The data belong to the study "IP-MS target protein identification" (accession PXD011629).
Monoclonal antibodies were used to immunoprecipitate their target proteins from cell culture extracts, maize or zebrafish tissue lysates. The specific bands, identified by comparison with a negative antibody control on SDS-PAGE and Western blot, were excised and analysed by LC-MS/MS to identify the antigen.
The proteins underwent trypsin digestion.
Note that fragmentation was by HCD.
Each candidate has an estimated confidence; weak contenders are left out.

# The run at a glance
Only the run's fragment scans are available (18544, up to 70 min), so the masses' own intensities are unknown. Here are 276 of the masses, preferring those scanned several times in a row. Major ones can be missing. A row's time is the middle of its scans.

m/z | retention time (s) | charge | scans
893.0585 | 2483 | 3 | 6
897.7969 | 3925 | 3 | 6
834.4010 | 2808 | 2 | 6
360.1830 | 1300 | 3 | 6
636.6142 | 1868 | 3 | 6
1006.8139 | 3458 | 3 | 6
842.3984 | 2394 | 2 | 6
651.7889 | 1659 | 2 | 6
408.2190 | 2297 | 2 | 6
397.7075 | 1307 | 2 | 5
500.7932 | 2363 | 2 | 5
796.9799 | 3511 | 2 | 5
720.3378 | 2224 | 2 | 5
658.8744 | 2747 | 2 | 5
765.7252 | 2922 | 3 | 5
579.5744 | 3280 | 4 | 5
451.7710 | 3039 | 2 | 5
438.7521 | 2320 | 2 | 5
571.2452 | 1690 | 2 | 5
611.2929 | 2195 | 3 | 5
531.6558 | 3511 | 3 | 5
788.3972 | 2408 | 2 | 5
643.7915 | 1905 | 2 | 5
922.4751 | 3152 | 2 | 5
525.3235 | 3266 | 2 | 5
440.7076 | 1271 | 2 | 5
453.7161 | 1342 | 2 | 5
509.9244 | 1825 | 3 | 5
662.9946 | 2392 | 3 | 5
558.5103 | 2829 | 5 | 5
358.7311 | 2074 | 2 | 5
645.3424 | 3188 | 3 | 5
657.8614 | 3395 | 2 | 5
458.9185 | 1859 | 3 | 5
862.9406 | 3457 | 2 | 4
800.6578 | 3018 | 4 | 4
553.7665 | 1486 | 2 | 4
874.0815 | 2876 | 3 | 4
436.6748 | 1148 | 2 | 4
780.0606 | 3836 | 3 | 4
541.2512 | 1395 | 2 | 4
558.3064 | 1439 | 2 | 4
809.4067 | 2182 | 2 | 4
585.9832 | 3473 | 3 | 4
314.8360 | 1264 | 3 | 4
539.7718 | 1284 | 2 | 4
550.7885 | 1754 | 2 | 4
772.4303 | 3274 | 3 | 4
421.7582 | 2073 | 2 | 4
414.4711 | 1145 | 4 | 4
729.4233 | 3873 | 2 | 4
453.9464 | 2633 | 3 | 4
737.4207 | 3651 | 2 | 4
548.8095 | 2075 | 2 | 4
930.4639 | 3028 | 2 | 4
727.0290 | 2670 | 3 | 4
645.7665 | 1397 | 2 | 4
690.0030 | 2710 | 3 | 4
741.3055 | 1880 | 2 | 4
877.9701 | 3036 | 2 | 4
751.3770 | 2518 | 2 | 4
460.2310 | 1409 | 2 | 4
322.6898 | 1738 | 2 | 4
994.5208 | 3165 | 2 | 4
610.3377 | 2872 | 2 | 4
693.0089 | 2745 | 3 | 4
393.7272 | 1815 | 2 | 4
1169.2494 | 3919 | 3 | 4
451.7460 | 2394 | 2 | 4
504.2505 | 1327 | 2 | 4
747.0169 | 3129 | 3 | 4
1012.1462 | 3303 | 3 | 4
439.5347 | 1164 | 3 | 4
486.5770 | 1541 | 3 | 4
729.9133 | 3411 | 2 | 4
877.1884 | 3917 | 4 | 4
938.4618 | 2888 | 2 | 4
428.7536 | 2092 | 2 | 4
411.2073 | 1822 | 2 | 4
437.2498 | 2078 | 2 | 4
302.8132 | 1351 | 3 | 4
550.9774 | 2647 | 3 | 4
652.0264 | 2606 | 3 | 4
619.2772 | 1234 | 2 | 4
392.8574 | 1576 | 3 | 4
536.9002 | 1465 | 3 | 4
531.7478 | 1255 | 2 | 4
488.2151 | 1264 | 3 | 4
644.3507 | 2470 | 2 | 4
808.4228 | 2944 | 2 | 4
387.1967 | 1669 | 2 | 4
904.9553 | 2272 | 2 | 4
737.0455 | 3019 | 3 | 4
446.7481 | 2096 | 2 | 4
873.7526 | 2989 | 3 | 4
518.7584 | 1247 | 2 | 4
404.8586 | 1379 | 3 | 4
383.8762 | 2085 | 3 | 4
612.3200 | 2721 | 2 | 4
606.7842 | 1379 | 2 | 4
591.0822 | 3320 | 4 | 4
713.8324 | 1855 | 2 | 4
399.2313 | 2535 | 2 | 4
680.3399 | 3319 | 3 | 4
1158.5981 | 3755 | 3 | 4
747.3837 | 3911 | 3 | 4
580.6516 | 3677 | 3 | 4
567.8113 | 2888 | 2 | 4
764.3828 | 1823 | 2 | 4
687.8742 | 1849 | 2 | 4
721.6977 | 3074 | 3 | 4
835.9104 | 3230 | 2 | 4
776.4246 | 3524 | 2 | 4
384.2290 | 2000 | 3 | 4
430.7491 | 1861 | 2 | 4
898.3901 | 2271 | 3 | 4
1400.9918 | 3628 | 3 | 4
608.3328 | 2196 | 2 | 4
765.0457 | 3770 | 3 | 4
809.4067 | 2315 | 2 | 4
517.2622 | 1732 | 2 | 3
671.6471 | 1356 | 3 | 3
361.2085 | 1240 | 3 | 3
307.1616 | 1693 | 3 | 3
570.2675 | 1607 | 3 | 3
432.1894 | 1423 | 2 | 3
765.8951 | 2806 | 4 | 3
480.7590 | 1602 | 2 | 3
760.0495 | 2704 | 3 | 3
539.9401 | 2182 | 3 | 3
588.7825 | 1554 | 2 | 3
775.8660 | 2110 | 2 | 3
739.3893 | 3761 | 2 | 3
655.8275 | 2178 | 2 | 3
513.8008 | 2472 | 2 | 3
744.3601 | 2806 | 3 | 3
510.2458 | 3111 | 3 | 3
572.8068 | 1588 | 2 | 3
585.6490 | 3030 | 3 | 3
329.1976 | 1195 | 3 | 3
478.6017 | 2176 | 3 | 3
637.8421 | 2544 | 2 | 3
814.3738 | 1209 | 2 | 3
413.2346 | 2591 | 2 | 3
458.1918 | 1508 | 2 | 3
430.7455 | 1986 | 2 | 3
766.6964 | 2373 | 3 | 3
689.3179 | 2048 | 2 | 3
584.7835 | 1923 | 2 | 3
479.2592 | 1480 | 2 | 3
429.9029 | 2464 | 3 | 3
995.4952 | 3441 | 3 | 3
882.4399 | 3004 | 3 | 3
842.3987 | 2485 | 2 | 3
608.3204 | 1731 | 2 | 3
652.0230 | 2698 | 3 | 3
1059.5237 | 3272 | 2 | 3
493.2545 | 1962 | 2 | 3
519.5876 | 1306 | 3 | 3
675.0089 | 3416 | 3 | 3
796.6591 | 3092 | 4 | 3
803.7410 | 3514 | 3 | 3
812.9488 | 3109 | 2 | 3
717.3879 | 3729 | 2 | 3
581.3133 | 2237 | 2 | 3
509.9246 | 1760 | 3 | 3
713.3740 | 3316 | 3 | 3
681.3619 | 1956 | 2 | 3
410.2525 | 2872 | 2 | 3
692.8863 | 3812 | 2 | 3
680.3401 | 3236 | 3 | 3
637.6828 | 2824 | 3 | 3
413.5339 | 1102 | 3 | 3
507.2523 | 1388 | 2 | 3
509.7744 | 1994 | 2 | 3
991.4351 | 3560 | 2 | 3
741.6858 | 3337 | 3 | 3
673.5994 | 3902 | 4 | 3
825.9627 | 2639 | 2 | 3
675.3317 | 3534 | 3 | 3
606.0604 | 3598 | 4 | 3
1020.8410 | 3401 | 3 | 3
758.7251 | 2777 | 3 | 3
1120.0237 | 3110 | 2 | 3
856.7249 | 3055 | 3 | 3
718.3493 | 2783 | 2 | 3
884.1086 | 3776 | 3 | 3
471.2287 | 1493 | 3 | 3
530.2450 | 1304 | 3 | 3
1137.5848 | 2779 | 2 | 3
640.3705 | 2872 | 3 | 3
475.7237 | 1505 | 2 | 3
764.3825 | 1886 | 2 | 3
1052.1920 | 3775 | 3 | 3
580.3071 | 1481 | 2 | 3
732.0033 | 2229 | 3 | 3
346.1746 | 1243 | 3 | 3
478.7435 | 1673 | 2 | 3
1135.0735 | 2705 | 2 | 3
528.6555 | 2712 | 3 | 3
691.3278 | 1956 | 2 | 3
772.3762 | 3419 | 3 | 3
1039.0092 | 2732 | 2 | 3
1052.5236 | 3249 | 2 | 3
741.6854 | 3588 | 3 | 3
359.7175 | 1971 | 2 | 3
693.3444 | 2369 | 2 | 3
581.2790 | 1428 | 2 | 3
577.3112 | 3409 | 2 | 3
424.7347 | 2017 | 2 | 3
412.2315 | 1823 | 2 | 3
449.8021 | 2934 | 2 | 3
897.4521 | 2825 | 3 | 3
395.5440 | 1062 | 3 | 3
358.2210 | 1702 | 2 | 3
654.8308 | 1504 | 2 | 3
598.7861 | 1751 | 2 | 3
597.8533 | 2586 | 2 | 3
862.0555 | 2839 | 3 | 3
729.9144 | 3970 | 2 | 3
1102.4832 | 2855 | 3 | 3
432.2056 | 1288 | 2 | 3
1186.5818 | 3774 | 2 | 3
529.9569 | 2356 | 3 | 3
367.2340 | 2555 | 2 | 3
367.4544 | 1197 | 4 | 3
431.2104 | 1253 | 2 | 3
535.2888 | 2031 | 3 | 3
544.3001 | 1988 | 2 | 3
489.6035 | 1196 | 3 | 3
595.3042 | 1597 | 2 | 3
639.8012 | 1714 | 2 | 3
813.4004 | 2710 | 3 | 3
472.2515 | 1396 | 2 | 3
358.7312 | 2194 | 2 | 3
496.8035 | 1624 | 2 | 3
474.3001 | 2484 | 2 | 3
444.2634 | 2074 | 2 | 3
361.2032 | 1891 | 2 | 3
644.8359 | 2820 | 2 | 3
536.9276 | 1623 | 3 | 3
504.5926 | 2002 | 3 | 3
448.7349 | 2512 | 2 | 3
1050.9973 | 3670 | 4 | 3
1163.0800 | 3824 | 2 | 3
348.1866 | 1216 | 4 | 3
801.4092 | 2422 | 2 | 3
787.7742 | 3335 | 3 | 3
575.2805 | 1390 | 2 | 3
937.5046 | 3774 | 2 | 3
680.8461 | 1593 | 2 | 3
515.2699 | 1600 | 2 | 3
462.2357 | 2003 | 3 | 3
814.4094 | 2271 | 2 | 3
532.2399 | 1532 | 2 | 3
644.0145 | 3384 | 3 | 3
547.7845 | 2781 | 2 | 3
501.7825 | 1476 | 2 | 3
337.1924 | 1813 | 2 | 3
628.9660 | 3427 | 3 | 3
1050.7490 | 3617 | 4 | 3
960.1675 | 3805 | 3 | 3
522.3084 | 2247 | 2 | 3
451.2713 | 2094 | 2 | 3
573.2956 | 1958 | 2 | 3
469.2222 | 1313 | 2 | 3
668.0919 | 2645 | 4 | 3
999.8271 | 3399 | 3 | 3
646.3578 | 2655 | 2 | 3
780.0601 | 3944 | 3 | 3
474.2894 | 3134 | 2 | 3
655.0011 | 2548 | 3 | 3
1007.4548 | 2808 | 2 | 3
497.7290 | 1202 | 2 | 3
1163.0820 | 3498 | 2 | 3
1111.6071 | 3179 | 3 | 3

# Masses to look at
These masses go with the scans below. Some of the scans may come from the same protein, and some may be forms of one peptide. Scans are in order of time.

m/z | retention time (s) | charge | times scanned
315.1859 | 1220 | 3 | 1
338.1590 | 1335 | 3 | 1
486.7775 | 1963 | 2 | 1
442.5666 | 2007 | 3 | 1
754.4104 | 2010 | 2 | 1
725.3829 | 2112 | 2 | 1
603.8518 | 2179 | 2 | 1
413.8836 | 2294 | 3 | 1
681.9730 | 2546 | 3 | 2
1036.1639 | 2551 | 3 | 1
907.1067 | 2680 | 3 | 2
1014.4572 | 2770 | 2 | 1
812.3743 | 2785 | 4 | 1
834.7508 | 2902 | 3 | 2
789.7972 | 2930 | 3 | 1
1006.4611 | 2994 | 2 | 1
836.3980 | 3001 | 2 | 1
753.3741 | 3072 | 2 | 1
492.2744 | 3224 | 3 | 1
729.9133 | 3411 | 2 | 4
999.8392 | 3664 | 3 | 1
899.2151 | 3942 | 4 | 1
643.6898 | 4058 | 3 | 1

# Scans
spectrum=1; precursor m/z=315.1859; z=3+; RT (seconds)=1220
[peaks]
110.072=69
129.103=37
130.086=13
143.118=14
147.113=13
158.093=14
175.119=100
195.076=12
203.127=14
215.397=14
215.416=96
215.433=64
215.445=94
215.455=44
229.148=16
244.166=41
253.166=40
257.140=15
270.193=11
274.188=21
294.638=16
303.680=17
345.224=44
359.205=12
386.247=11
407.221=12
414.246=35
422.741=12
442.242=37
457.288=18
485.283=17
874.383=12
Candidate: LRGSANAVR
Probability: 0.99
From: Mitochondrial import inner membrane translocase subunit Tim17-B (TIMM17B, O60830, Homo sapiens)
Explained peaks:
- y1+, 175.119
- y3+, 345.224
- b2-NH3+, 253.166
- y4-NH3+, 442.242
- b4+, 414.246
- y2+, 274.188
- a5+, 457.288
- b5+, 485.283
- y5-NH3++, 257.140
- y1-NH3+, 158.093
- y8-NH3++, 407.221
- b2+, 270.193

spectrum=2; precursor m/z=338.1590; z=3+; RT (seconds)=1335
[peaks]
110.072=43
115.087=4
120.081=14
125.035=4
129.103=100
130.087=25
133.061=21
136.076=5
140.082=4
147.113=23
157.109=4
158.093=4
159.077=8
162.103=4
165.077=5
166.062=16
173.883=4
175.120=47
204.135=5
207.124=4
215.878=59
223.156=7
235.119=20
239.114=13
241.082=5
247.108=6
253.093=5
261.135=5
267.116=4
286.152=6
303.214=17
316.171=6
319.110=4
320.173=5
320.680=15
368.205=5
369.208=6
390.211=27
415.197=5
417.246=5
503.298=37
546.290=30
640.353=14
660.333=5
Candidate: DC(cam)PHISQR
Probability: 0.99
From: Polymerase delta-interacting protein 2 (POLDIP2, Q9Y2S7, Homo sapiens)
Explained peaks:
- y1+, 175.120
- Imm-H, 110.072
- y4+, 503.298
- y3+, 390.211
- y5++, 320.680
- y5+, 640.353
- y6++, 369.208
- y2-NH3+, 286.152
- y1-NH3+, 158.093
- y1-H2O+, 157.109

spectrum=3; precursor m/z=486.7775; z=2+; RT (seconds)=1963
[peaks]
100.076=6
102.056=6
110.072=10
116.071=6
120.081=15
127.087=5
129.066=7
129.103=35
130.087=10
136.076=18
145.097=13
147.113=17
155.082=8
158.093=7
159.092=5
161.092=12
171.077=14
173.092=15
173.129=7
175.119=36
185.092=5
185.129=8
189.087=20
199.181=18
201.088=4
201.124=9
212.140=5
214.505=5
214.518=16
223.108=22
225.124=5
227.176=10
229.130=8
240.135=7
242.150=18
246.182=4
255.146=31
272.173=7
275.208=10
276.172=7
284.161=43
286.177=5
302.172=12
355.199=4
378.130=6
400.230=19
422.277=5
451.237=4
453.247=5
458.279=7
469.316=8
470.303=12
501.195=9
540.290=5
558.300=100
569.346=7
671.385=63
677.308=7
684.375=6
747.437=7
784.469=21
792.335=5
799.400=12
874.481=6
Candidate: TSLLASGAPR
Probability: 0.99
From: Integrin alpha-L (ITGAL, P20701, Homo sapiens)
Explained peaks:
- y6+, 558.300
- y7+, 671.385
- b3-H2O+, 284.161
- y1+, 175.119
- y2-NH3+, 255.146
- y8+, 784.469
- b2+, 189.087
- y4+, 400.230
- LL-CO internal, 199.181
- b2-H2O+, 171.077
- a2+, 161.092
- b3+, 302.172
- LL internal, 227.176
- SL internal, 201.124
- LA internal, 185.129
- SL-CO internal, 173.129
- y1-NH3+, 158.093
- GA internal, 129.066
- y2+, 272.173
- y6-H2O+, 540.290

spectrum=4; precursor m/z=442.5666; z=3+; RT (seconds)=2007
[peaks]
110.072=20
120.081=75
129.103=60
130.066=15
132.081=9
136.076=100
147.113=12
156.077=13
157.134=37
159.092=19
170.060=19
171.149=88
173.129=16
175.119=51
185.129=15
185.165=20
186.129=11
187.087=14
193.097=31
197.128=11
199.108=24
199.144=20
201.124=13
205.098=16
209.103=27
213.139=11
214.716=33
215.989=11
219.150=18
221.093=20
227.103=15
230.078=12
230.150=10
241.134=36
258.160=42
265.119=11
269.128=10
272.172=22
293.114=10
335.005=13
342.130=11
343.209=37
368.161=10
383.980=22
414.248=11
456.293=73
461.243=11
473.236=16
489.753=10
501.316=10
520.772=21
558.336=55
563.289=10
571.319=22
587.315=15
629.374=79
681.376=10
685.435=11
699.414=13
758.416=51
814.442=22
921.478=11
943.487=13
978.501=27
Candidate: ISFGYNLQAQGK
Probability: 0.90
From: Tetratricopeptide repeat protein 6 (TTC6, Q86TZ1, Homo sapiens)
Explained peaks:
- Imm-Y, 136.076
- Imm-F, 120.081
- y1-H2O+, 129.103
- y7+, 758.416
- y9+, 978.501
- a2+, 173.129
- b2+, 201.124
- y1+, 147.113
- y8+, 921.478
- y8++, 461.243
- y9++, 489.753
- y10++, 563.289
- FGY internal, 368.161

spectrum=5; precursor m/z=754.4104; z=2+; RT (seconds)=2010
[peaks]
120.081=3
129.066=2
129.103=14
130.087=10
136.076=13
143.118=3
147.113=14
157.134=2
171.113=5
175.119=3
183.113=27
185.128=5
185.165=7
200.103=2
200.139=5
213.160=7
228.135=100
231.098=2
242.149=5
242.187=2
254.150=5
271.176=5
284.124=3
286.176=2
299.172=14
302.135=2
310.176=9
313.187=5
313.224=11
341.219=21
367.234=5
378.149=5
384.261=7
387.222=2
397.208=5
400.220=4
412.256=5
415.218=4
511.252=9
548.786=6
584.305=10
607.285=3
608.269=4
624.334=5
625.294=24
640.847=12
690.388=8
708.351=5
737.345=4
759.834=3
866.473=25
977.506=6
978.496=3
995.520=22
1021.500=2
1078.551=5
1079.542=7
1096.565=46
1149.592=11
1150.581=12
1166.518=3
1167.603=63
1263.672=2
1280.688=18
Candidate: GAVLATELKNNSYK
Probability: 0.50
Runners-up: GAVIATELKNNSYK (0.50)
From: Eukaryotic translation initiation factor 3 subunit D (EIF3D, O15371, Homo sapiens)
Explained peaks for the leading candidate:
- b3+, 228.135
- y10+, 1167.603
- y9+, 1096.565
- y7+, 866.473
- y5+, 625.294
- y8+, 995.520
- b4+, 341.219
- y11+, 1280.688
- y1+, 147.113
- y1-H2O+, 129.103
- Imm-Y, 136.076
- y10-NH3+, 1150.581
- y11++, 640.847
- a4+, 313.224
- y10-H2O+, 1149.592
- y1-NH3+, 130.087
- y10++, 584.305
- y2+, 310.176
- y4+, 511.252
- a5+, 384.261
- VL-CO internal, 185.165
- VL internal, 213.160
- y9-NH3+, 1079.542
- y9++, 548.786
- y8-H2O+, 977.506
- b5+, 412.256
- AV internal, 171.113
- y3+, 397.208
- a3+, 200.139
- LA internal, 185.128
- b7-H2O+, 624.334
- y9-H2O+, 1078.551
- y5-NH3+, 608.269
- LATE internal, 415.218
- y8-NH3+, 978.496
- y5-H2O+, 607.285
- ATE-H2O internal, 284.124
- AV-CO internal, 143.118
- ATE internal, 302.135
- b2+, 129.066
- LAT internal, 286.176
- LK internal, 242.187
- TE internal, 231.098
- LA-CO internal, 157.134

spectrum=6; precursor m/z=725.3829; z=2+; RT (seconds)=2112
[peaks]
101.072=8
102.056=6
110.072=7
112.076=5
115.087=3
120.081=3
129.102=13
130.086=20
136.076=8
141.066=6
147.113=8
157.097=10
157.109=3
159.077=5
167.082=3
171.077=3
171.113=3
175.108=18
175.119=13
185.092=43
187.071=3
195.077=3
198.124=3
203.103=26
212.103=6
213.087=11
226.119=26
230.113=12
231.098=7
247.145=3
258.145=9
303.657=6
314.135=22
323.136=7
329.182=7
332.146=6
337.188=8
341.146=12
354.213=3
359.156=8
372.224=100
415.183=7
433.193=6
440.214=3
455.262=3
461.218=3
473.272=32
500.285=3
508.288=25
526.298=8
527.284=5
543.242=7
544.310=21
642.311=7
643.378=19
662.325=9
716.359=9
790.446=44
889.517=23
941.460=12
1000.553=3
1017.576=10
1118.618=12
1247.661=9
Candidate: TTETQVFVATPQK
Probability: 0.99
From: Histidine--tRNA ligase, mitochondrial (HARS2, P49590, Homo sapiens)
Explained peaks:
- y3+, 372.224
- y7+, 790.446
- b2-H2O+, 185.092
- y4+, 473.272
- PQ internal, 226.119
- b2+, 203.103
- y8+, 889.517
- b3-H2O+, 314.135
- y5+, 544.310
- y1-NH3+, 130.086
- y6+, 643.378
- a2+, 175.108
- y1-H2O+, 129.102
- ETQ-H2O internal, 341.146
- TQ internal, 230.113
- y10+, 1118.618
- TE-H2O internal, 213.087
- y9+, 1017.576
- y11+, 1247.661
- y2-NH3+, 258.145
- ETQ internal, 359.156
- Imm-Q, 101.072
- y5-H2O+, 526.298
- y1+, 147.113
- b5-H2O+, 543.242
- b6-H2O+, 642.311
- TQV internal, 329.182
- TE internal, 231.098
- b4-H2O+, 415.183
- TQ-H2O internal, 212.103
- b3+, 332.146
- Imm-E, 102.056
- b4+, 433.193
- y5-NH3+, 527.284
- y3-H2O+, 354.213
- y9-NH3+, 1000.553
- y4-H2O+, 455.262
- Imm-F, 120.081
- y9-H2O++, 500.285
- VA internal, 171.113
- VF internal, 247.145
- PQ-CO internal, 198.124

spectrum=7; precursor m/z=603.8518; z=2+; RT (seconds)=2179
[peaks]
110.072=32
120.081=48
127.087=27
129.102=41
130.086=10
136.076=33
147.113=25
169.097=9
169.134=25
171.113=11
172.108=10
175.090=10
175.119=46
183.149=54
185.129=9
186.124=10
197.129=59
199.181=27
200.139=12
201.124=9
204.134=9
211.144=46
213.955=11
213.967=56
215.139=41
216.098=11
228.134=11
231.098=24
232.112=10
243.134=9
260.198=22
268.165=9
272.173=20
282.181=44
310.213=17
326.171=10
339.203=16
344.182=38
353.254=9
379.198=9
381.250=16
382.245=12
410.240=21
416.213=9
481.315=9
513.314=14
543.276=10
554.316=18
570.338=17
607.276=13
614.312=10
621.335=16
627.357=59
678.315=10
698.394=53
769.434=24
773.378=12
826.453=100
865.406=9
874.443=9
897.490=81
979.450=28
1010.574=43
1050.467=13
Candidate: VPLAGVAGGPGVGR
Probability: 0.85
From: Small nuclear ribonucleoprotein-associated protein (snrpb, Q9I9E5, Danio rerio)
Explained peaks:
- y10+, 826.453
- y11+, 897.490
- b2+, 197.129
- y1+, 175.119
- PLA internal, 282.181
- y12+, 1010.574
- a2+, 169.134
- y9+, 769.434
- y13++, 554.316
- b3+, 310.213
- PLAG internal, 339.203
- b4+, 381.250
- AGV internal, 228.134
- a4+, 353.254

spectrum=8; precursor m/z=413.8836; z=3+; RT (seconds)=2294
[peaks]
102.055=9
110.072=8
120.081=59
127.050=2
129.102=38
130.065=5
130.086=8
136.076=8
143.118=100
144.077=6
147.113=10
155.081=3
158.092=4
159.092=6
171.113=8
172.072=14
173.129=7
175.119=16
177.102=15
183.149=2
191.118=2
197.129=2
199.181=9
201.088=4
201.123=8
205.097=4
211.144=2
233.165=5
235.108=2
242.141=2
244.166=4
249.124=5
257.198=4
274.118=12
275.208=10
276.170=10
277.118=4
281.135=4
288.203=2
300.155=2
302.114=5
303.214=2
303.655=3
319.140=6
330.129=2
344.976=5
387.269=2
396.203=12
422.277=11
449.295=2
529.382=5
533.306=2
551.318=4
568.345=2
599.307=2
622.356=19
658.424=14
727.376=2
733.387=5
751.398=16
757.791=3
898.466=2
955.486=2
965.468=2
Candidate: GINGFEAEFKK
Probability: 0.99
From: T cell receptor alpha variable 8-2 (TRAV8-2, A0A0B4J237, Homo sapiens) (or a close relative)
Explained peaks:
- a2+, 143.118
- Imm-F, 120.081
- y1-H2O+, 129.102
- y5+, 622.356
- y6+, 751.398
- GF-CO internal, 177.102
- NG internal, 172.072
- y3+, 422.277
- FK internal, 276.170
- y2+, 275.208
- y1+, 147.113
- Imm-E, 102.055
- y1-NH3+, 130.086
- b2+, 171.113
- NGF internal, 319.140
- NG-CO internal, 144.077
- y6-H2O+, 733.387
- FE-CO internal, 249.124
- y4+, 551.318
- FE internal, 277.118
- y2-H2O+, 257.198
- GF internal, 205.097
- EA internal, 201.088
- EAE internal, 330.129
- y7+, 898.466
- y4-H2O+, 533.306
- y8+, 955.486

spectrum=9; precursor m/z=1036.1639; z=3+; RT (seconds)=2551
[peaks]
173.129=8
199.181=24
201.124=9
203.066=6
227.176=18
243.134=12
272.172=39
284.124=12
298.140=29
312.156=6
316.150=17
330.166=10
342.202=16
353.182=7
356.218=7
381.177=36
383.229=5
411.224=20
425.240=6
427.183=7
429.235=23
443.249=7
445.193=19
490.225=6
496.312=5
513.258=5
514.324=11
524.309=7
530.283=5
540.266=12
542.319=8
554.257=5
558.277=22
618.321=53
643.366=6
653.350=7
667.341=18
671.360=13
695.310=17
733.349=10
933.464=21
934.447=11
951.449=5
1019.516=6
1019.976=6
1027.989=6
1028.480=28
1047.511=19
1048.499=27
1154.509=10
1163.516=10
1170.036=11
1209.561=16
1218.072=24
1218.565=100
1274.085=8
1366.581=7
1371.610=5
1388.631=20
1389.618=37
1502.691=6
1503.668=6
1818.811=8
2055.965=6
Candidate: LLDSLEPPGEPGPSTNIPEN(deam)DTVDGREEK
Probability: 0.98
From: Protein TFG (TFG, Q92734, Homo sapiens)
Explained peaks:
- y23++, 1218.565
- y5+, 618.321
- y12+, 1389.618
- EPPG internal, 381.177
- LDS-H2O internal, 298.140
- y19++, 1028.480
- y9+, 1048.499
- a2+, 199.181
- b4+, 429.235
- y8+, 933.464
- b4-H2O+, 411.224
- DSLE internal, 445.193
- b2+, 227.176
- LDS internal, 316.150
- y12++, 695.310
- b3+, 342.202
- y23-H2O++, 1209.561
- b6+, 671.360
- LE internal, 243.134
- PGE internal, 284.124
- a5+, 514.324
- y22++, 1170.036
- SLE internal, 330.166
- y10+, 1163.516
- y6+, 733.349
- SL internal, 201.124
- SL-CO internal, 173.129
- y24-H2O++, 1274.085
- b5+, 542.319
- b6-H2O+, 653.350
- b5-H2O+, 524.309
- a6+, 643.366
- DS internal, 203.066
- y13+, 1502.691
- SLE-H2O internal, 312.156
- y19+, 2055.965
- y12-H2O+, 1371.610
- PGPSTN internal, 554.257
- y17++, 951.449

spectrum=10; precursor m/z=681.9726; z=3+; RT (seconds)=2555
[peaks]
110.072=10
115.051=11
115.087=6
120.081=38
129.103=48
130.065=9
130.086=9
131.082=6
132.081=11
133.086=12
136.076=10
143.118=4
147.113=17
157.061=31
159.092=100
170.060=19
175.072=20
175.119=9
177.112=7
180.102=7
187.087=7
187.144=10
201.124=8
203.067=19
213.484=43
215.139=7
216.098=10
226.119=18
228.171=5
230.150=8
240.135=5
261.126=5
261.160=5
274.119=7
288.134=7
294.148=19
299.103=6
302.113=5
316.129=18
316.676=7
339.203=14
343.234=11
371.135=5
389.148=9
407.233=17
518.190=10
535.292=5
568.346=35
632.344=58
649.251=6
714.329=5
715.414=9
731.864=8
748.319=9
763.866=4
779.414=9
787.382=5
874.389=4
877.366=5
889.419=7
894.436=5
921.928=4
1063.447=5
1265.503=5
Candidate: SDWEVKEEM(ox)DFPQLM(ox)K
Probability: 0.99
From: Eukaryotic translation initiation factor 3 subunit D (EIF3D, O15371, Homo sapiens)
Explained peaks:
- Imm-W, 159.092
- y5+, 632.344
- y1-H2O+, 129.103
- Imm-F, 120.081
- y5-CH4SO+, 568.346
- a2+, 175.072
- b2+, 203.067
- y2+, 294.148
- WE internal, 316.129
- PQ internal, 226.119
- y1+, 147.113
- y3+, 407.233
- PQL internal, 339.203
- y3-CH4SO+, 343.234
- b4+, 518.190
- y6+, 779.414
- y6-CH4SO+, 715.414
- b3+, 389.148
- y1-NH3+, 130.086
- y2-CH4SO+, 230.150
- y12-CH4SO++, 731.864
- WE-CO internal, 288.134
- DW-CO internal, 274.119
- y5++, 316.676
- VK internal, 228.171
- y7+, 894.436
- y11++, 714.329
- y4+, 535.292
- LM(ox) internal, 261.126
- DW internal, 302.113
- b3-H2O+, 371.135
- b10+, 1265.503
- b7+, 874.389
- y12++, 763.866

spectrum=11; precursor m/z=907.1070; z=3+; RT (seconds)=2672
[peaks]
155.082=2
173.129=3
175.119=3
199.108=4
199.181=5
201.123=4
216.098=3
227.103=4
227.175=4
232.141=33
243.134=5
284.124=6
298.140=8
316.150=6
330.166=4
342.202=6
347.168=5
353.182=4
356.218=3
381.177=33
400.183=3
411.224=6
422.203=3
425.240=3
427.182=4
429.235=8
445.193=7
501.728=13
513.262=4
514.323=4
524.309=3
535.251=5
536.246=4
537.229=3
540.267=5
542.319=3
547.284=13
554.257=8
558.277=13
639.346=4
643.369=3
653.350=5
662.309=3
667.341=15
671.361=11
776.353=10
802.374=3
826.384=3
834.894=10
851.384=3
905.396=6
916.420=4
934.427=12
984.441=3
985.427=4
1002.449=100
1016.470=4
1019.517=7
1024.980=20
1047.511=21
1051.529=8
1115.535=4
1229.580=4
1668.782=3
Compared with scan 9, this peptide measures about 387.17 Da lighter. Recurring here: scan 9's b2+, b3+, b4+, b5+ and b6+. Moved by the same mass, divided by the ion's charge: that scan's y10+ to 776.353 (y7+ here), y12+ to 1002.449 (y9+ here), y12++ to 501.728 (y9++ here), y13+ to 1115.535 (y10+ here), y19+ to 1668.782 (y16+ here).
Candidate: LLDSLEPPGEPGPSTNIPENDTVDGR
Probability: 0.99
From: Protein TFG (TFG, Q92734, Homo sapiens)
Explained peaks:
- y9+, 1002.449
- EPPG internal, 381.177
- y2+, 232.141
- y20++, 1024.980
- y9++, 501.728
- y5+, 547.284
- b6+, 671.361
- y16++, 834.894
- y7+, 776.353
- b10+, 1051.529
- PGPSTN internal, 554.257
- LDS-H2O internal, 298.140
- b4+, 429.235
- DSLE internal, 445.193
- PGE internal, 284.124
- b4-H2O+, 411.224
- y8+, 905.396
- b3+, 342.202
- LDS internal, 316.150
- PPGEPG internal, 535.251
- a2+, 199.181
- b6-H2O+, 653.350
- y3+, 347.168
- LE internal, 243.134
- b2+, 227.175
- y10+, 1115.535
- SL internal, 201.123
- EP-CO internal, 199.108
- EP internal, 227.103
- SLE internal, 330.166
- y11+, 1229.580
- y9-NH3+, 985.427
- y20-NH3++, 1016.470
- a5+, 514.323
- y16+, 1668.782
- y1+, 175.119
- b5+, 542.319
- SL-CO internal, 173.129
- TN internal, 216.098
- y6+, 662.309
- PSTN internal, 400.183
- y9-H2O+, 984.441
- b5-H2O+, 524.309
- y16-NH3++, 826.384
- a6+, 643.369
- PG internal, 155.082

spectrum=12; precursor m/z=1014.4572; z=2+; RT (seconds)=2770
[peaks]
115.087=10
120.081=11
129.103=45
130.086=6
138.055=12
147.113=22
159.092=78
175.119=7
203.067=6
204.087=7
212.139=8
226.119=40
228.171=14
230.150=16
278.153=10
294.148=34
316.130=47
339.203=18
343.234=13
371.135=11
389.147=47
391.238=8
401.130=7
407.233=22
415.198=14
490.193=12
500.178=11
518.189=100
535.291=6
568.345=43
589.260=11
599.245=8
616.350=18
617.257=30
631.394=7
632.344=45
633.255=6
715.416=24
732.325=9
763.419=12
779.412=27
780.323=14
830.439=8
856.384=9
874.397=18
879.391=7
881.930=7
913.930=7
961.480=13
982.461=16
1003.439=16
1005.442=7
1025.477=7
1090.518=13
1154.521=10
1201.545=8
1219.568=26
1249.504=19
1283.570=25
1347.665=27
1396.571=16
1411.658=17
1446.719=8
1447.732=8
Against scan 10, the neutral mass is about 16.00 Da lighter. Shared peaks include that scan's b4+, b7+, y1+, y2+, y3+, y4+, y5+ and y6+. Shifted by that mass: scan 10's b10+ to 1249.504.
Candidate: SDWEVKEEMDFPQLM(ox)K
Probability: 0.99
From: Eukaryotic translation initiation factor 3 subunit D (EIF3D, O15371, Homo sapiens)
Explained peaks:
- b4+, 518.189
- Imm-W, 159.092
- WE internal, 316.130
- b3+, 389.147
- y1-H2O+, 129.103
- y5+, 632.344
- y5-CH4SO+, 568.345
- PQ internal, 226.119
- y2+, 294.148
- b5+, 617.257
- y6+, 779.412
- y11-CH4SO+, 1347.665
- y10-CH4SO+, 1219.568
- y10+, 1283.570
- y6-CH4SO+, 715.416
- y1+, 147.113
- y3+, 407.233
- b10+, 1249.504
- PQL internal, 339.203
- b7+, 874.397
- y11+, 1411.658
- precursor-CH4SO++, 982.461
- b11+, 1396.571
- y2-CH4SO+, 230.150
- b8+, 1003.439
- VK internal, 228.171
- WEV internal, 415.198
- y9-CH4SO+, 1090.518
- y3-CH4SO+, 343.234
- y8-CH4SO+, 961.480
- a4+, 490.193
- Imm-F, 120.081
- a5+, 589.260
- b4-H2O+, 500.178
- b3-H2O+, 371.135
- y9+, 1154.521
- b7-H2O+, 856.384
- y7-CH4SO+, 830.439
- b5-H2O+, 599.245
- y8+, 1025.477
- b2+, 203.067
- y4+, 535.291
- y1-NH3+, 130.086

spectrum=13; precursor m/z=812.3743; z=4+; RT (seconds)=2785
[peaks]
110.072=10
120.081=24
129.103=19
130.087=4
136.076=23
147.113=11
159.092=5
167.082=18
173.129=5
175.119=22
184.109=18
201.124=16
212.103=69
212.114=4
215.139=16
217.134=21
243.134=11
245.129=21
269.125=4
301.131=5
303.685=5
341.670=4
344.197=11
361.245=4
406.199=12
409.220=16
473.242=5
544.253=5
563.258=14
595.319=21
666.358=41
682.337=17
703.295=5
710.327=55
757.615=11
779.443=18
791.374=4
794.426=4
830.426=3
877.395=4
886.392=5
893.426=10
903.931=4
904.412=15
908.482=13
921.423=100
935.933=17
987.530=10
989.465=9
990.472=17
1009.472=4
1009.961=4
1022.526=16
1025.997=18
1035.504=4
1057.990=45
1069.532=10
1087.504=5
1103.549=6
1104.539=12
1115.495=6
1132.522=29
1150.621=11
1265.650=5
Candidate: ERYNFPNPNPFVEDDM(ox)DKNEIASVAYR
Probability: 0.99
From: Eukaryotic translation initiation factor 3 subunit D (EIF3D, O15371, Homo sapiens)
Explained peaks:
- b7+, 921.423
- PN internal, 212.103
- b5+, 710.327
- y18++, 1057.990
- y6+, 666.358
- b9+, 1132.522
- Imm-F, 120.081
- Imm-Y, 136.076
- y1+, 175.119
- FP internal, 245.129
- y5+, 595.319
- FP-CO internal, 217.134
- PN-CO internal, 184.109
- y7+, 779.443
- y18-CH4SO++, 1025.997
- y16++, 935.933
- y3+, 409.220
- y9+, 1022.526
- EI-CO internal, 215.139
- b4+, 563.258
- y8+, 908.482
- PFV internal, 344.197
- EI internal, 243.134
- y10+, 1150.621
- a7+, 893.426
- b9-NH3+, 1115.495
- y11+, 1265.650
- PFVE internal, 473.242
- y15++, 886.392
- PFVEDD internal, 703.295
- y16-CH4SO++, 903.931
- b2-NH3+, 269.125
- y15-H2O++, 877.395
- y17++, 1009.472

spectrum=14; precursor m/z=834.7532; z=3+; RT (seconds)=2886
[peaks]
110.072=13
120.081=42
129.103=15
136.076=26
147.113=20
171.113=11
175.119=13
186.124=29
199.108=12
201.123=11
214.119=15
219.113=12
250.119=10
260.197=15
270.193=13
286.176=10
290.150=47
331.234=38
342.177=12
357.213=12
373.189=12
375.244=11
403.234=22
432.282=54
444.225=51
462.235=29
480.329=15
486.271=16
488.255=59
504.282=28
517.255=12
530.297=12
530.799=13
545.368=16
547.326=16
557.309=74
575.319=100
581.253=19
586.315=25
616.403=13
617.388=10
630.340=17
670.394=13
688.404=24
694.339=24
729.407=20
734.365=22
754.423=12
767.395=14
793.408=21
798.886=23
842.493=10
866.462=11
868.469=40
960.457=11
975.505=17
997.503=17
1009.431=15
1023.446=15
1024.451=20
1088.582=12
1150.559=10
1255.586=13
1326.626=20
Candidate: RIPIHNEDITYDELVLMM(ox)QR
Probability: 0.50
Runners-up: RIPIHNEDITYDELVLM(ox)MQR (0.45)
From: Protein TFG (TFG, Q92734, Homo sapiens)
Explained peaks for the leading candidate:
- b8++, 488.255
- Imm-Y, 136.076
- b10-H2O++, 586.315
- y5+, 694.339
- b13++, 798.886
- b12++, 734.365
- y6+, 793.408
- y6-CH4SO+, 729.407
- y4+, 581.253
- y5-CH4SO+, 630.340
- b8+, 975.505
- b4+, 480.329
- Imm-H, 110.072
- y1+, 175.119
- b2+, 270.193
- b6-H2O++, 357.213
- y4-CH4SO+, 517.255
- b9+, 1088.582
- y9+, 1150.559
- b5+, 617.388
- y7-CH4SO+, 842.493
Likely also present: NVQAEEMVEFSSGLK/2 at m/z 834.40, with y1+ 147.113, b2+ 214.119, y2+ 260.197, b3+ 342.177, y7+ 767.395, y8+ 866.462, y9+ 997.503, y11+ 1255.586, y12+ 1326.626

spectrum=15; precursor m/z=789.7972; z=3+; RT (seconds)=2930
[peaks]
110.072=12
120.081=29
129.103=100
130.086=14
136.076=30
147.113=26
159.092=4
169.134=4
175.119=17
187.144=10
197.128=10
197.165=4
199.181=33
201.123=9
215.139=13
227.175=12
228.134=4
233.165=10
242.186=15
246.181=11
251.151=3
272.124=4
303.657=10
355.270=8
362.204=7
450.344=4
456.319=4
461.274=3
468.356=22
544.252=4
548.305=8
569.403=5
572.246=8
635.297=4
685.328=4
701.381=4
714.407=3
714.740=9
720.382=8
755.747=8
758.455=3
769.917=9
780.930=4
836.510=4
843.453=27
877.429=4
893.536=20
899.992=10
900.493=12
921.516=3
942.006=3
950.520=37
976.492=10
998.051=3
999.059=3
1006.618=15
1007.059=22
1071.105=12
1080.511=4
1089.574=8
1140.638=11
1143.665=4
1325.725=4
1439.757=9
Candidate: ILKLTLFVNGQPRPLESSQVK
Probability: 0.99
From: Protein TFG (TFG, Q92734, Homo sapiens)
Explained peaks:
- y1-H2O+, 129.103
- y17++, 950.520
- a2+, 199.181
- Imm-F, 120.081
- y15++, 843.453
- y1+, 147.113
- b4+, 468.356
- y18++, 1007.059
- LK internal, 242.186
- y1-NH3+, 130.086
- LT internal, 215.139
- y16++ isotope, 900.493
- y19++, 1071.105
- b2+, 227.175
- y2+, 246.181
- y10+, 1140.638
- LT-H2O internal, 197.128
- y16++, 899.992
- LT-CO internal, 187.144
- y14++, 769.917
- y13+, 1439.757
- b3+, 355.270
- y5+, 548.305
- y13++, 720.382
- TLF internal, 362.204
- b5+, 569.403
- LKLT internal, 456.319
- b4-H2O+, 450.344
- QV internal, 228.134
- b3-H2O++, 169.134
- y12+, 1325.725
- y4+, 461.274
- y18-H2O++, 998.051
- y19+++, 714.407
- y17-NH3++, 942.006

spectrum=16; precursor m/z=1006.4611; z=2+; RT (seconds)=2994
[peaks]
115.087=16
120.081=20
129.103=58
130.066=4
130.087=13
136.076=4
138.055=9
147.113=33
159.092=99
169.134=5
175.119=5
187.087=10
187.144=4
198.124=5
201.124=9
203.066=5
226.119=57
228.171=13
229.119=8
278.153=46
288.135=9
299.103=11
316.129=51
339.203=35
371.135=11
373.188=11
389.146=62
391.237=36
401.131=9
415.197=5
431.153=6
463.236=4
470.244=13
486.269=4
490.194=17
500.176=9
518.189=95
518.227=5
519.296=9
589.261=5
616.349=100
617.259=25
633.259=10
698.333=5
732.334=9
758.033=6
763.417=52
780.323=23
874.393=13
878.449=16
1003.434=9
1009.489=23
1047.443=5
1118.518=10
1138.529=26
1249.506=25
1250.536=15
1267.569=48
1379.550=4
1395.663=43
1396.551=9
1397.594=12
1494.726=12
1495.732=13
Compared with scan 12, the neutral mass is about 15.99 Da lighter. Recurring here: scan 12's b2+, b3+, b4+, b5+, b7+, b8+, b10+ and y1+. Moved by the same mass: scan 12's y2+ to 278.153, y3+ to 391.237, y4+ to 519.296, y5+ to 616.349, y6+ to 763.417.
Candidate: SDWEVKEEMDFPQLMK
Probability: 0.99
From: Eukaryotic translation initiation factor 3 subunit D (EIF3D, O15371, Homo sapiens)
Explained peaks:
- y5+, 616.349
- Imm-W, 159.092
- b4+, 518.189
- b3+, 389.146
- y1-H2O+, 129.103
- PQ internal, 226.119
- y6+, 763.417
- WE internal, 316.129
- y10+, 1267.569
- y2+, 278.153
- y11+, 1395.663
- y3+, 391.237
- PQL internal, 339.203
- y1+, 147.113
- y9+, 1138.529
- b5+, 617.259
- b10+, 1249.506
- y8+, 1009.489
- Imm-F, 120.081
- a4+, 490.194
- y7+, 878.449
- y10-NH3+, 1250.536
- b7+, 874.393
- PQLM internal, 470.244
- VK internal, 228.171
- y1-NH3+, 130.087
- y12+ isotope, 1495.732
- y12+, 1494.726
- b3-H2O+, 371.135
- FPQ internal, 373.188
- y4+, 519.296
- b8+, 1003.434
- b4-H2O+, 500.176
- EV-CO internal, 201.124
- WE-CO internal, 288.135
- EV internal, 229.119
- DWE internal, 431.153
- WEV internal, 415.197
- b2+, 203.066
- y11++, 698.333
- KEEM internal, 518.227
- a5+, 589.261
- PQ-CO internal, 198.124
- FPQL internal, 486.269
- b11-NH3+, 1379.550

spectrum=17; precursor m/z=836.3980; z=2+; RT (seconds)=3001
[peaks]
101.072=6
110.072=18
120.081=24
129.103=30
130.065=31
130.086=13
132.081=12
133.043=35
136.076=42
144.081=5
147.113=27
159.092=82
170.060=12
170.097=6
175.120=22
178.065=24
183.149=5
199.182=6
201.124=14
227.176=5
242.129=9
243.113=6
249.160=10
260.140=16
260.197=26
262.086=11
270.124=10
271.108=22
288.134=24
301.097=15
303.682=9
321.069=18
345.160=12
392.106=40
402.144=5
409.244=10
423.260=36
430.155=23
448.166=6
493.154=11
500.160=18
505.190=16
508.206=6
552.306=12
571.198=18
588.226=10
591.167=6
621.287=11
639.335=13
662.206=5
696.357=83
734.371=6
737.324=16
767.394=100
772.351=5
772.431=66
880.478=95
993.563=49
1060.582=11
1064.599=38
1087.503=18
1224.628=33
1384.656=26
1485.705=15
Candidate: WTC(cam)C(cam)AILAGSEYLK
Probability: 0.50
Runners-up: WTC(cam)C(cam)ALLAGSEYLK (0.50)
From: Eukaryotic translation initiation factor 3 subunit D (EIF3D, O15371, Homo sapiens)
Explained peaks for the leading candidate:
- y7+, 767.394
- y8+, 880.478
- y6+, 696.357
- Imm-W, 159.092
- y9+, 993.563
- Imm-Y, 136.076
- C(cam)C(cam)A internal, 392.106
- y10+, 1064.599
- y3+, 423.260
- Imm-C(cam), 133.043
- y11+, 1224.628
- y1-H2O+, 129.103
- y1+, 147.113
- y12+, 1384.656
- y2+, 260.197
- b2+, 288.134
- b3-H2O+, 430.155
- C(cam)C(cam) internal, 321.069
- a2+, 260.140
- C(cam)C(cam)AI internal, 505.190
- y13+, 1485.705
- y5+, 639.335
- y1-NH3+, 130.086
- C(cam)AI internal, 345.160
- y4+, 552.306
- TC(cam)C(cam)A internal, 493.154
- TC(cam) internal, 262.086
- b2-H2O+, 270.124
- IL-CO internal, 199.182
- b3+, 448.166
- IL internal, 227.176

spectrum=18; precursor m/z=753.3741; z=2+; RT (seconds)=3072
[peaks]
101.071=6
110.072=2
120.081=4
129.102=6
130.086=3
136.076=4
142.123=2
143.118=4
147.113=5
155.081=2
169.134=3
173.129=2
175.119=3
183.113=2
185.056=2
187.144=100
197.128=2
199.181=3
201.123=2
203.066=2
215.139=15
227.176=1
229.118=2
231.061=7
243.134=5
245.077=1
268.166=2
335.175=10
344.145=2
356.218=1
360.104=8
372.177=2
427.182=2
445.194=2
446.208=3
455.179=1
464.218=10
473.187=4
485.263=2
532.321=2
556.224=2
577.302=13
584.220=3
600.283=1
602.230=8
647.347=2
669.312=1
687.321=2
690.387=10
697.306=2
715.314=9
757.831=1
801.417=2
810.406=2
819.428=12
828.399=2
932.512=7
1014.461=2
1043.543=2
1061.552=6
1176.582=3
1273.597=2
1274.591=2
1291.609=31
Candidate: TVDEELTSAEKQR
Probability: 0.90
From: Uncharacterized protein (Zm00014a_027313, A0A317YJ47, Zea mays)
Explained peaks:
- y7+, 819.428
- y8+, 932.512
- y9+, 1061.552
- Imm-Q, 101.071
- y1+, 175.119
- b4-H2O+, 427.182
- b5-H2O+, 556.224
- y7-H2O+, 801.417
- b2+, 201.123
- b4+, 445.194
- b6+, 687.321
- a2+, 173.129
- b2-H2O+, 183.113
- y9-H2O+, 1043.543
- b6-H2O+, 669.312

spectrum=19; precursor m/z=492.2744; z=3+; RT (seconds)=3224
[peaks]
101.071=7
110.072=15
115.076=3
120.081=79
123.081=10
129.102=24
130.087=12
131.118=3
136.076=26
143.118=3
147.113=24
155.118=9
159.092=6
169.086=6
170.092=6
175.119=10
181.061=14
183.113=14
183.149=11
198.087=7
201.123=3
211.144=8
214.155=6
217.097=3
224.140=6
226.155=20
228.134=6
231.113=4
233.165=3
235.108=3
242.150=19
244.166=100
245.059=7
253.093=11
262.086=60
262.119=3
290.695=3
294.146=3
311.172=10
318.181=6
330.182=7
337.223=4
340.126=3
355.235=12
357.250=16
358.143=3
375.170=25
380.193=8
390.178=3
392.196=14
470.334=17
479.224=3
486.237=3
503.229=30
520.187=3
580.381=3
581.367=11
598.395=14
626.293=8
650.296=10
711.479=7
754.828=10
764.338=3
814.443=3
Candidate: NM(ox)LQFNLQILPK
Probability: 0.99
From: Eukaryotic translation initiation factor 3 subunit D (EIF3D, O15371, Homo sapiens)
Explained peaks:
- y2+, 244.166
- Imm-F, 120.081
- b2+, 262.086
- b4+, 503.229
- b3+, 375.170
- y1+, 147.113
- y1-H2O+, 129.102
- y2-H2O+, 226.155
- LQ internal, 242.150
- y4+, 470.334
- y3+, 357.250
- y5+, 598.395
- y1-NH3+, 130.087
- LQI internal, 355.235
- y5-NH3+, 581.367
- LP-CO internal, 183.149
- b3-CH4SO+, 311.172
- b5+, 650.296
- LP internal, 211.144
- b2-NH3+, 245.059
- Imm-Q, 101.071
- b2-CH4SO+, 198.087
- y6+, 711.479
- LQ-CO internal, 214.155
- NL internal, 228.134
- QFN internal, 390.178
- FN internal, 262.119
- b6+, 764.338
- b3-NH3+, 358.143

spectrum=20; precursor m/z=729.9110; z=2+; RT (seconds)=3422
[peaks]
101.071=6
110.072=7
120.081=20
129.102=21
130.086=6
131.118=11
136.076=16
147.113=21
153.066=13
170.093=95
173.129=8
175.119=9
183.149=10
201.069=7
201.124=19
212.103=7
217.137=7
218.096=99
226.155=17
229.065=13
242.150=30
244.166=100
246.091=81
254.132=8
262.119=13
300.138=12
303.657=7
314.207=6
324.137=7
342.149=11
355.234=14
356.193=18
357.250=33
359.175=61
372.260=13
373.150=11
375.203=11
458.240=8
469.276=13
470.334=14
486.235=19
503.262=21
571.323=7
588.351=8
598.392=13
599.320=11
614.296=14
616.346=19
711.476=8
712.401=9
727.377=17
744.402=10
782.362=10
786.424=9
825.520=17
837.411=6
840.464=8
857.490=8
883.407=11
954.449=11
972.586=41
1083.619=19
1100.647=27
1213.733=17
Relative to scan 19, this peptide measures about 15.99 Da lighter. Recurring here: scan 19's y1+, y2+, y3+, y4+, y5+ and y6+. Shifted by that mass: that scan's b2+ to 246.091, b3+ to 359.175.
Candidate: NMLQFNLQILPK
Probability: 0.99
From: Eukaryotic translation initiation factor 3 subunit D (EIF3D, O15371, Homo sapiens)
Explained peaks:
- y2+, 244.166
- a2+, 218.096
- b2+, 246.091
- b3+, 359.175
- y8+, 972.586
- y3+, 357.250
- LQ internal, 242.150
- y9+, 1100.647
- LQFN internal, 503.262
- y1-H2O+, 129.102
- y1+, 147.113
- Imm-F, 120.081
- y9-NH3+, 1083.619
- NLQ internal, 356.193
- y7+, 825.520
- y2-H2O+, 226.155
- y10+, 1213.733
- LQI internal, 355.234
- y4+, 470.334
- FN internal, 262.119
- b2-NH3+, 229.065
- NLQI internal, 469.276
- y5+, 598.392
- FNL internal, 375.203
- b3-NH3+, 342.149
- y6+, 711.476
- Imm-Q, 101.071
- y1-NH3+, 130.086

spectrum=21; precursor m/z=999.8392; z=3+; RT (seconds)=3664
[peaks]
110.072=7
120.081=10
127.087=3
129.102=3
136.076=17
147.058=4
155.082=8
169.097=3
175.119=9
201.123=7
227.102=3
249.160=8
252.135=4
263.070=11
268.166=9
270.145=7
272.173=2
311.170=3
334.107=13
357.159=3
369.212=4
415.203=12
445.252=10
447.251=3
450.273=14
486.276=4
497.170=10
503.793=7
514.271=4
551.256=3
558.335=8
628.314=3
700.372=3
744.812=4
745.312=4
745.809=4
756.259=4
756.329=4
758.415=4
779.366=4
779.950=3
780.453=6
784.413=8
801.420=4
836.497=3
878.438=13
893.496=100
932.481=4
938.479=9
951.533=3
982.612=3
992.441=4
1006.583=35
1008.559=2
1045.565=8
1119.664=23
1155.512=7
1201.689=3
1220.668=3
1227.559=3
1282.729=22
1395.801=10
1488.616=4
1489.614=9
Candidate: no confident match
A peptide near this m/z would explain some peaks: GPLM(ox)VNSNYYAM(ox)DLLYILPTHIQAAR/3 at m/z 999.51, with b2+ 155.082, y1+ 175.119, b3+ 268.166, b4+ 415.203, y4+ 445.252, b5+ 514.271, y5+ 558.335, b6+ 628.314, y8+ 893.496, y9+ 1006.583, y10+ 1119.664, b10+ 1155.512, y11+ 1282.729, b13+ 1488.616

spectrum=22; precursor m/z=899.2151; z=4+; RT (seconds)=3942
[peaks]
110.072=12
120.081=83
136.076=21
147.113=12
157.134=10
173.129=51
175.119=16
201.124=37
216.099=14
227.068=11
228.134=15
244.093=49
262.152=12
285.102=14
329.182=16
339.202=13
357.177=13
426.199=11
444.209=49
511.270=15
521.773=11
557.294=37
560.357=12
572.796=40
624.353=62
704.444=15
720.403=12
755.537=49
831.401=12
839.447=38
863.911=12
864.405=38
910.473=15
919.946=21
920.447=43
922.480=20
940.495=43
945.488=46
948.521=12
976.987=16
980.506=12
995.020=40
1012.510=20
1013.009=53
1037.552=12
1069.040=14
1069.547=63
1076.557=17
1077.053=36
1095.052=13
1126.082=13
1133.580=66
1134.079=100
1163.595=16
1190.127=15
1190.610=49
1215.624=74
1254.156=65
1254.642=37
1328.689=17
Candidate: HM(ox)LLLTNTFGAINYVATEVFREELGARPDATK
Probability: 0.90
From: Integrin alpha-L (ITGAL, P20701, Homo sapiens)
Explained peaks:
- y20++ isotope, 1134.079
- Imm-F, 120.081
- b11+, 1215.624
- y20++, 1133.580
- y23++, 1254.156
- b9-H2O+, 1069.547
- b5+, 624.353
- y17++, 945.488
- b8+, 940.495
- b10++, 572.796
- y18++, 995.020
- b7+, 839.447
- y19++ isotope, 1077.053
- Imm-Y, 136.076
- b8-H2O+, 922.480
- y19++, 1076.557
- IN internal, 228.134
- b4+, 511.270
- y21++, 1190.127
- b2+, 285.102
- TN internal, 216.099
- Imm-H, 110.072
- b5-CH4SO+, 560.357
- y1+, 147.113
Likely also present: SLQDIIAILGM(ox)DELSEEDKLTVSR/3 at m/z 897.80, with y1+ 175.119, b2+ 201.124, y2+ 262.152, b3+ 329.182, b4+ 444.209, b5+ 557.294, y10+ 1163.595

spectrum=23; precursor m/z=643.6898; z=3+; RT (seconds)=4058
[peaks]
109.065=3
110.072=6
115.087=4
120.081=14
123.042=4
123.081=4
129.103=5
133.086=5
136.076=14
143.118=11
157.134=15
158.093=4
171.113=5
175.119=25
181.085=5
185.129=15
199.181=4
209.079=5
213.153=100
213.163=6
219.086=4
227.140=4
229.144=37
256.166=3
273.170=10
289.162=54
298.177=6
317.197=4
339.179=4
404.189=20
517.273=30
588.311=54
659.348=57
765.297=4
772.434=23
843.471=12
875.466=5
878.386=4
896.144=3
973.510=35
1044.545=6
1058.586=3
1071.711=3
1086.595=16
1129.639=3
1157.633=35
Candidate: GLVDFRDVALALAALDGGR
Probability: 0.99
From: Lysophospholipid acyltransferase LPCAT4 (LPCAT4, Q643R3, Homo sapiens)
Explained peaks:
- y7+, 659.348
- y3+, 289.162
- y6+, 588.311
- b9+, 973.510
- b11+, 1157.633
- y5+, 517.273
- y1+, 175.119
- y8+, 772.434
- y4+, 404.189
- b10+, 1086.595
- AL internal, 185.129
- AL-CO internal, 157.134
- Imm-F, 120.081
- y9+, 843.471
- a2+, 143.118
- b2+, 171.113
- y1-NH3+, 158.093
- a11+, 1129.639
- ALA internal, 256.166

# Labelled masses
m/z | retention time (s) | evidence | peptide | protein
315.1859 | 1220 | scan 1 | LRGSANAVR | TIMM17B
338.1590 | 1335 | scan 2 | DC(cam)PHISQR | POLDIP2
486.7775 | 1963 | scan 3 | TSLLASGAPR | ITGAL
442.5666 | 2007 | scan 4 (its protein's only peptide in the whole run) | ISFGYNLQAQGK | TTC6 (rests on one peptide)
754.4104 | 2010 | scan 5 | GAVLATELKNNSYK (I or L uncertain) | EIF3D
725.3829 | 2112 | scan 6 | TTETQVFVATPQK | HARS2
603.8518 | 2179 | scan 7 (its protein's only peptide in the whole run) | VPLAGVAGGPGVGR | snrpb (rests on one peptide)
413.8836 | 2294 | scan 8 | GINGFEAEFKK | TRAV8-2 (or a close relative)
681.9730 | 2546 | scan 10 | SDWEVKEEM(ox)DFPQLM(ox)K | EIF3D
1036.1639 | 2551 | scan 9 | LLDSLEPPGEPGPSTNIPEN(deam)DTVDGREEK | TFG
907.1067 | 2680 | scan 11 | LLDSLEPPGEPGPSTNIPENDTVDGR | TFG
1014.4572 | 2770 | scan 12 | SDWEVKEEMDFPQLM(ox)K | EIF3D
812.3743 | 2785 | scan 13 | ERYNFPNPNPFVEDDM(ox)DKNEIASVAYR | EIF3D
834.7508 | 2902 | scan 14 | RIPIHNEDITYDELVLMM(ox)QR (site uncertain) | TFG
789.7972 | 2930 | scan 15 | ILKLTLFVNGQPRPLESSQVK | TFG
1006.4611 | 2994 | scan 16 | SDWEVKEEMDFPQLMK | EIF3D
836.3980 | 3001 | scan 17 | WTC(cam)C(cam)AILAGSEYLK (I or L uncertain) | EIF3D
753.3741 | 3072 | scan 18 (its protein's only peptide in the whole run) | TVDEELTSAEKQR | Uncharacterized protein (A0A317YJ47) (rests on one peptide)
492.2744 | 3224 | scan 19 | NM(ox)LQFNLQILPK | EIF3D
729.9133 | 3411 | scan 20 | NMLQFNLQILPK | EIF3D
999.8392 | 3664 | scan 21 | unknown | -
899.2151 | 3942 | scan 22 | HM(ox)LLLTNTFGAINYVATEVFREELGARPDATK | ITGAL
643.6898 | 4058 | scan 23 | GLVDFRDVALALAALDGGR | LPCAT4

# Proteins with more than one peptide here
- Scans 3 and 22: 2 peptides of Integrin alpha-L (ITGAL, P20701, Homo sapiens). These scans cover residues 226-257 and 417-426 of its 1170 residues.
- Scans 5, 10, 12, 13, 16, 17, 19 and 20: 5 peptides of Eukaryotic translation initiation factor 3 subunit D (EIF3D, O15371, Homo sapiens). These scans cover residues 113-124, 166-181, 333-359, 418-431 and 435-448 of its 548 residues.
- Scans 9, 11, 14 and 15: 4 peptides of Protein TFG (TFG, Q92734, Homo sapiens). These scans cover residues 23-42, 83-103 and 119-147 of its 400 residues.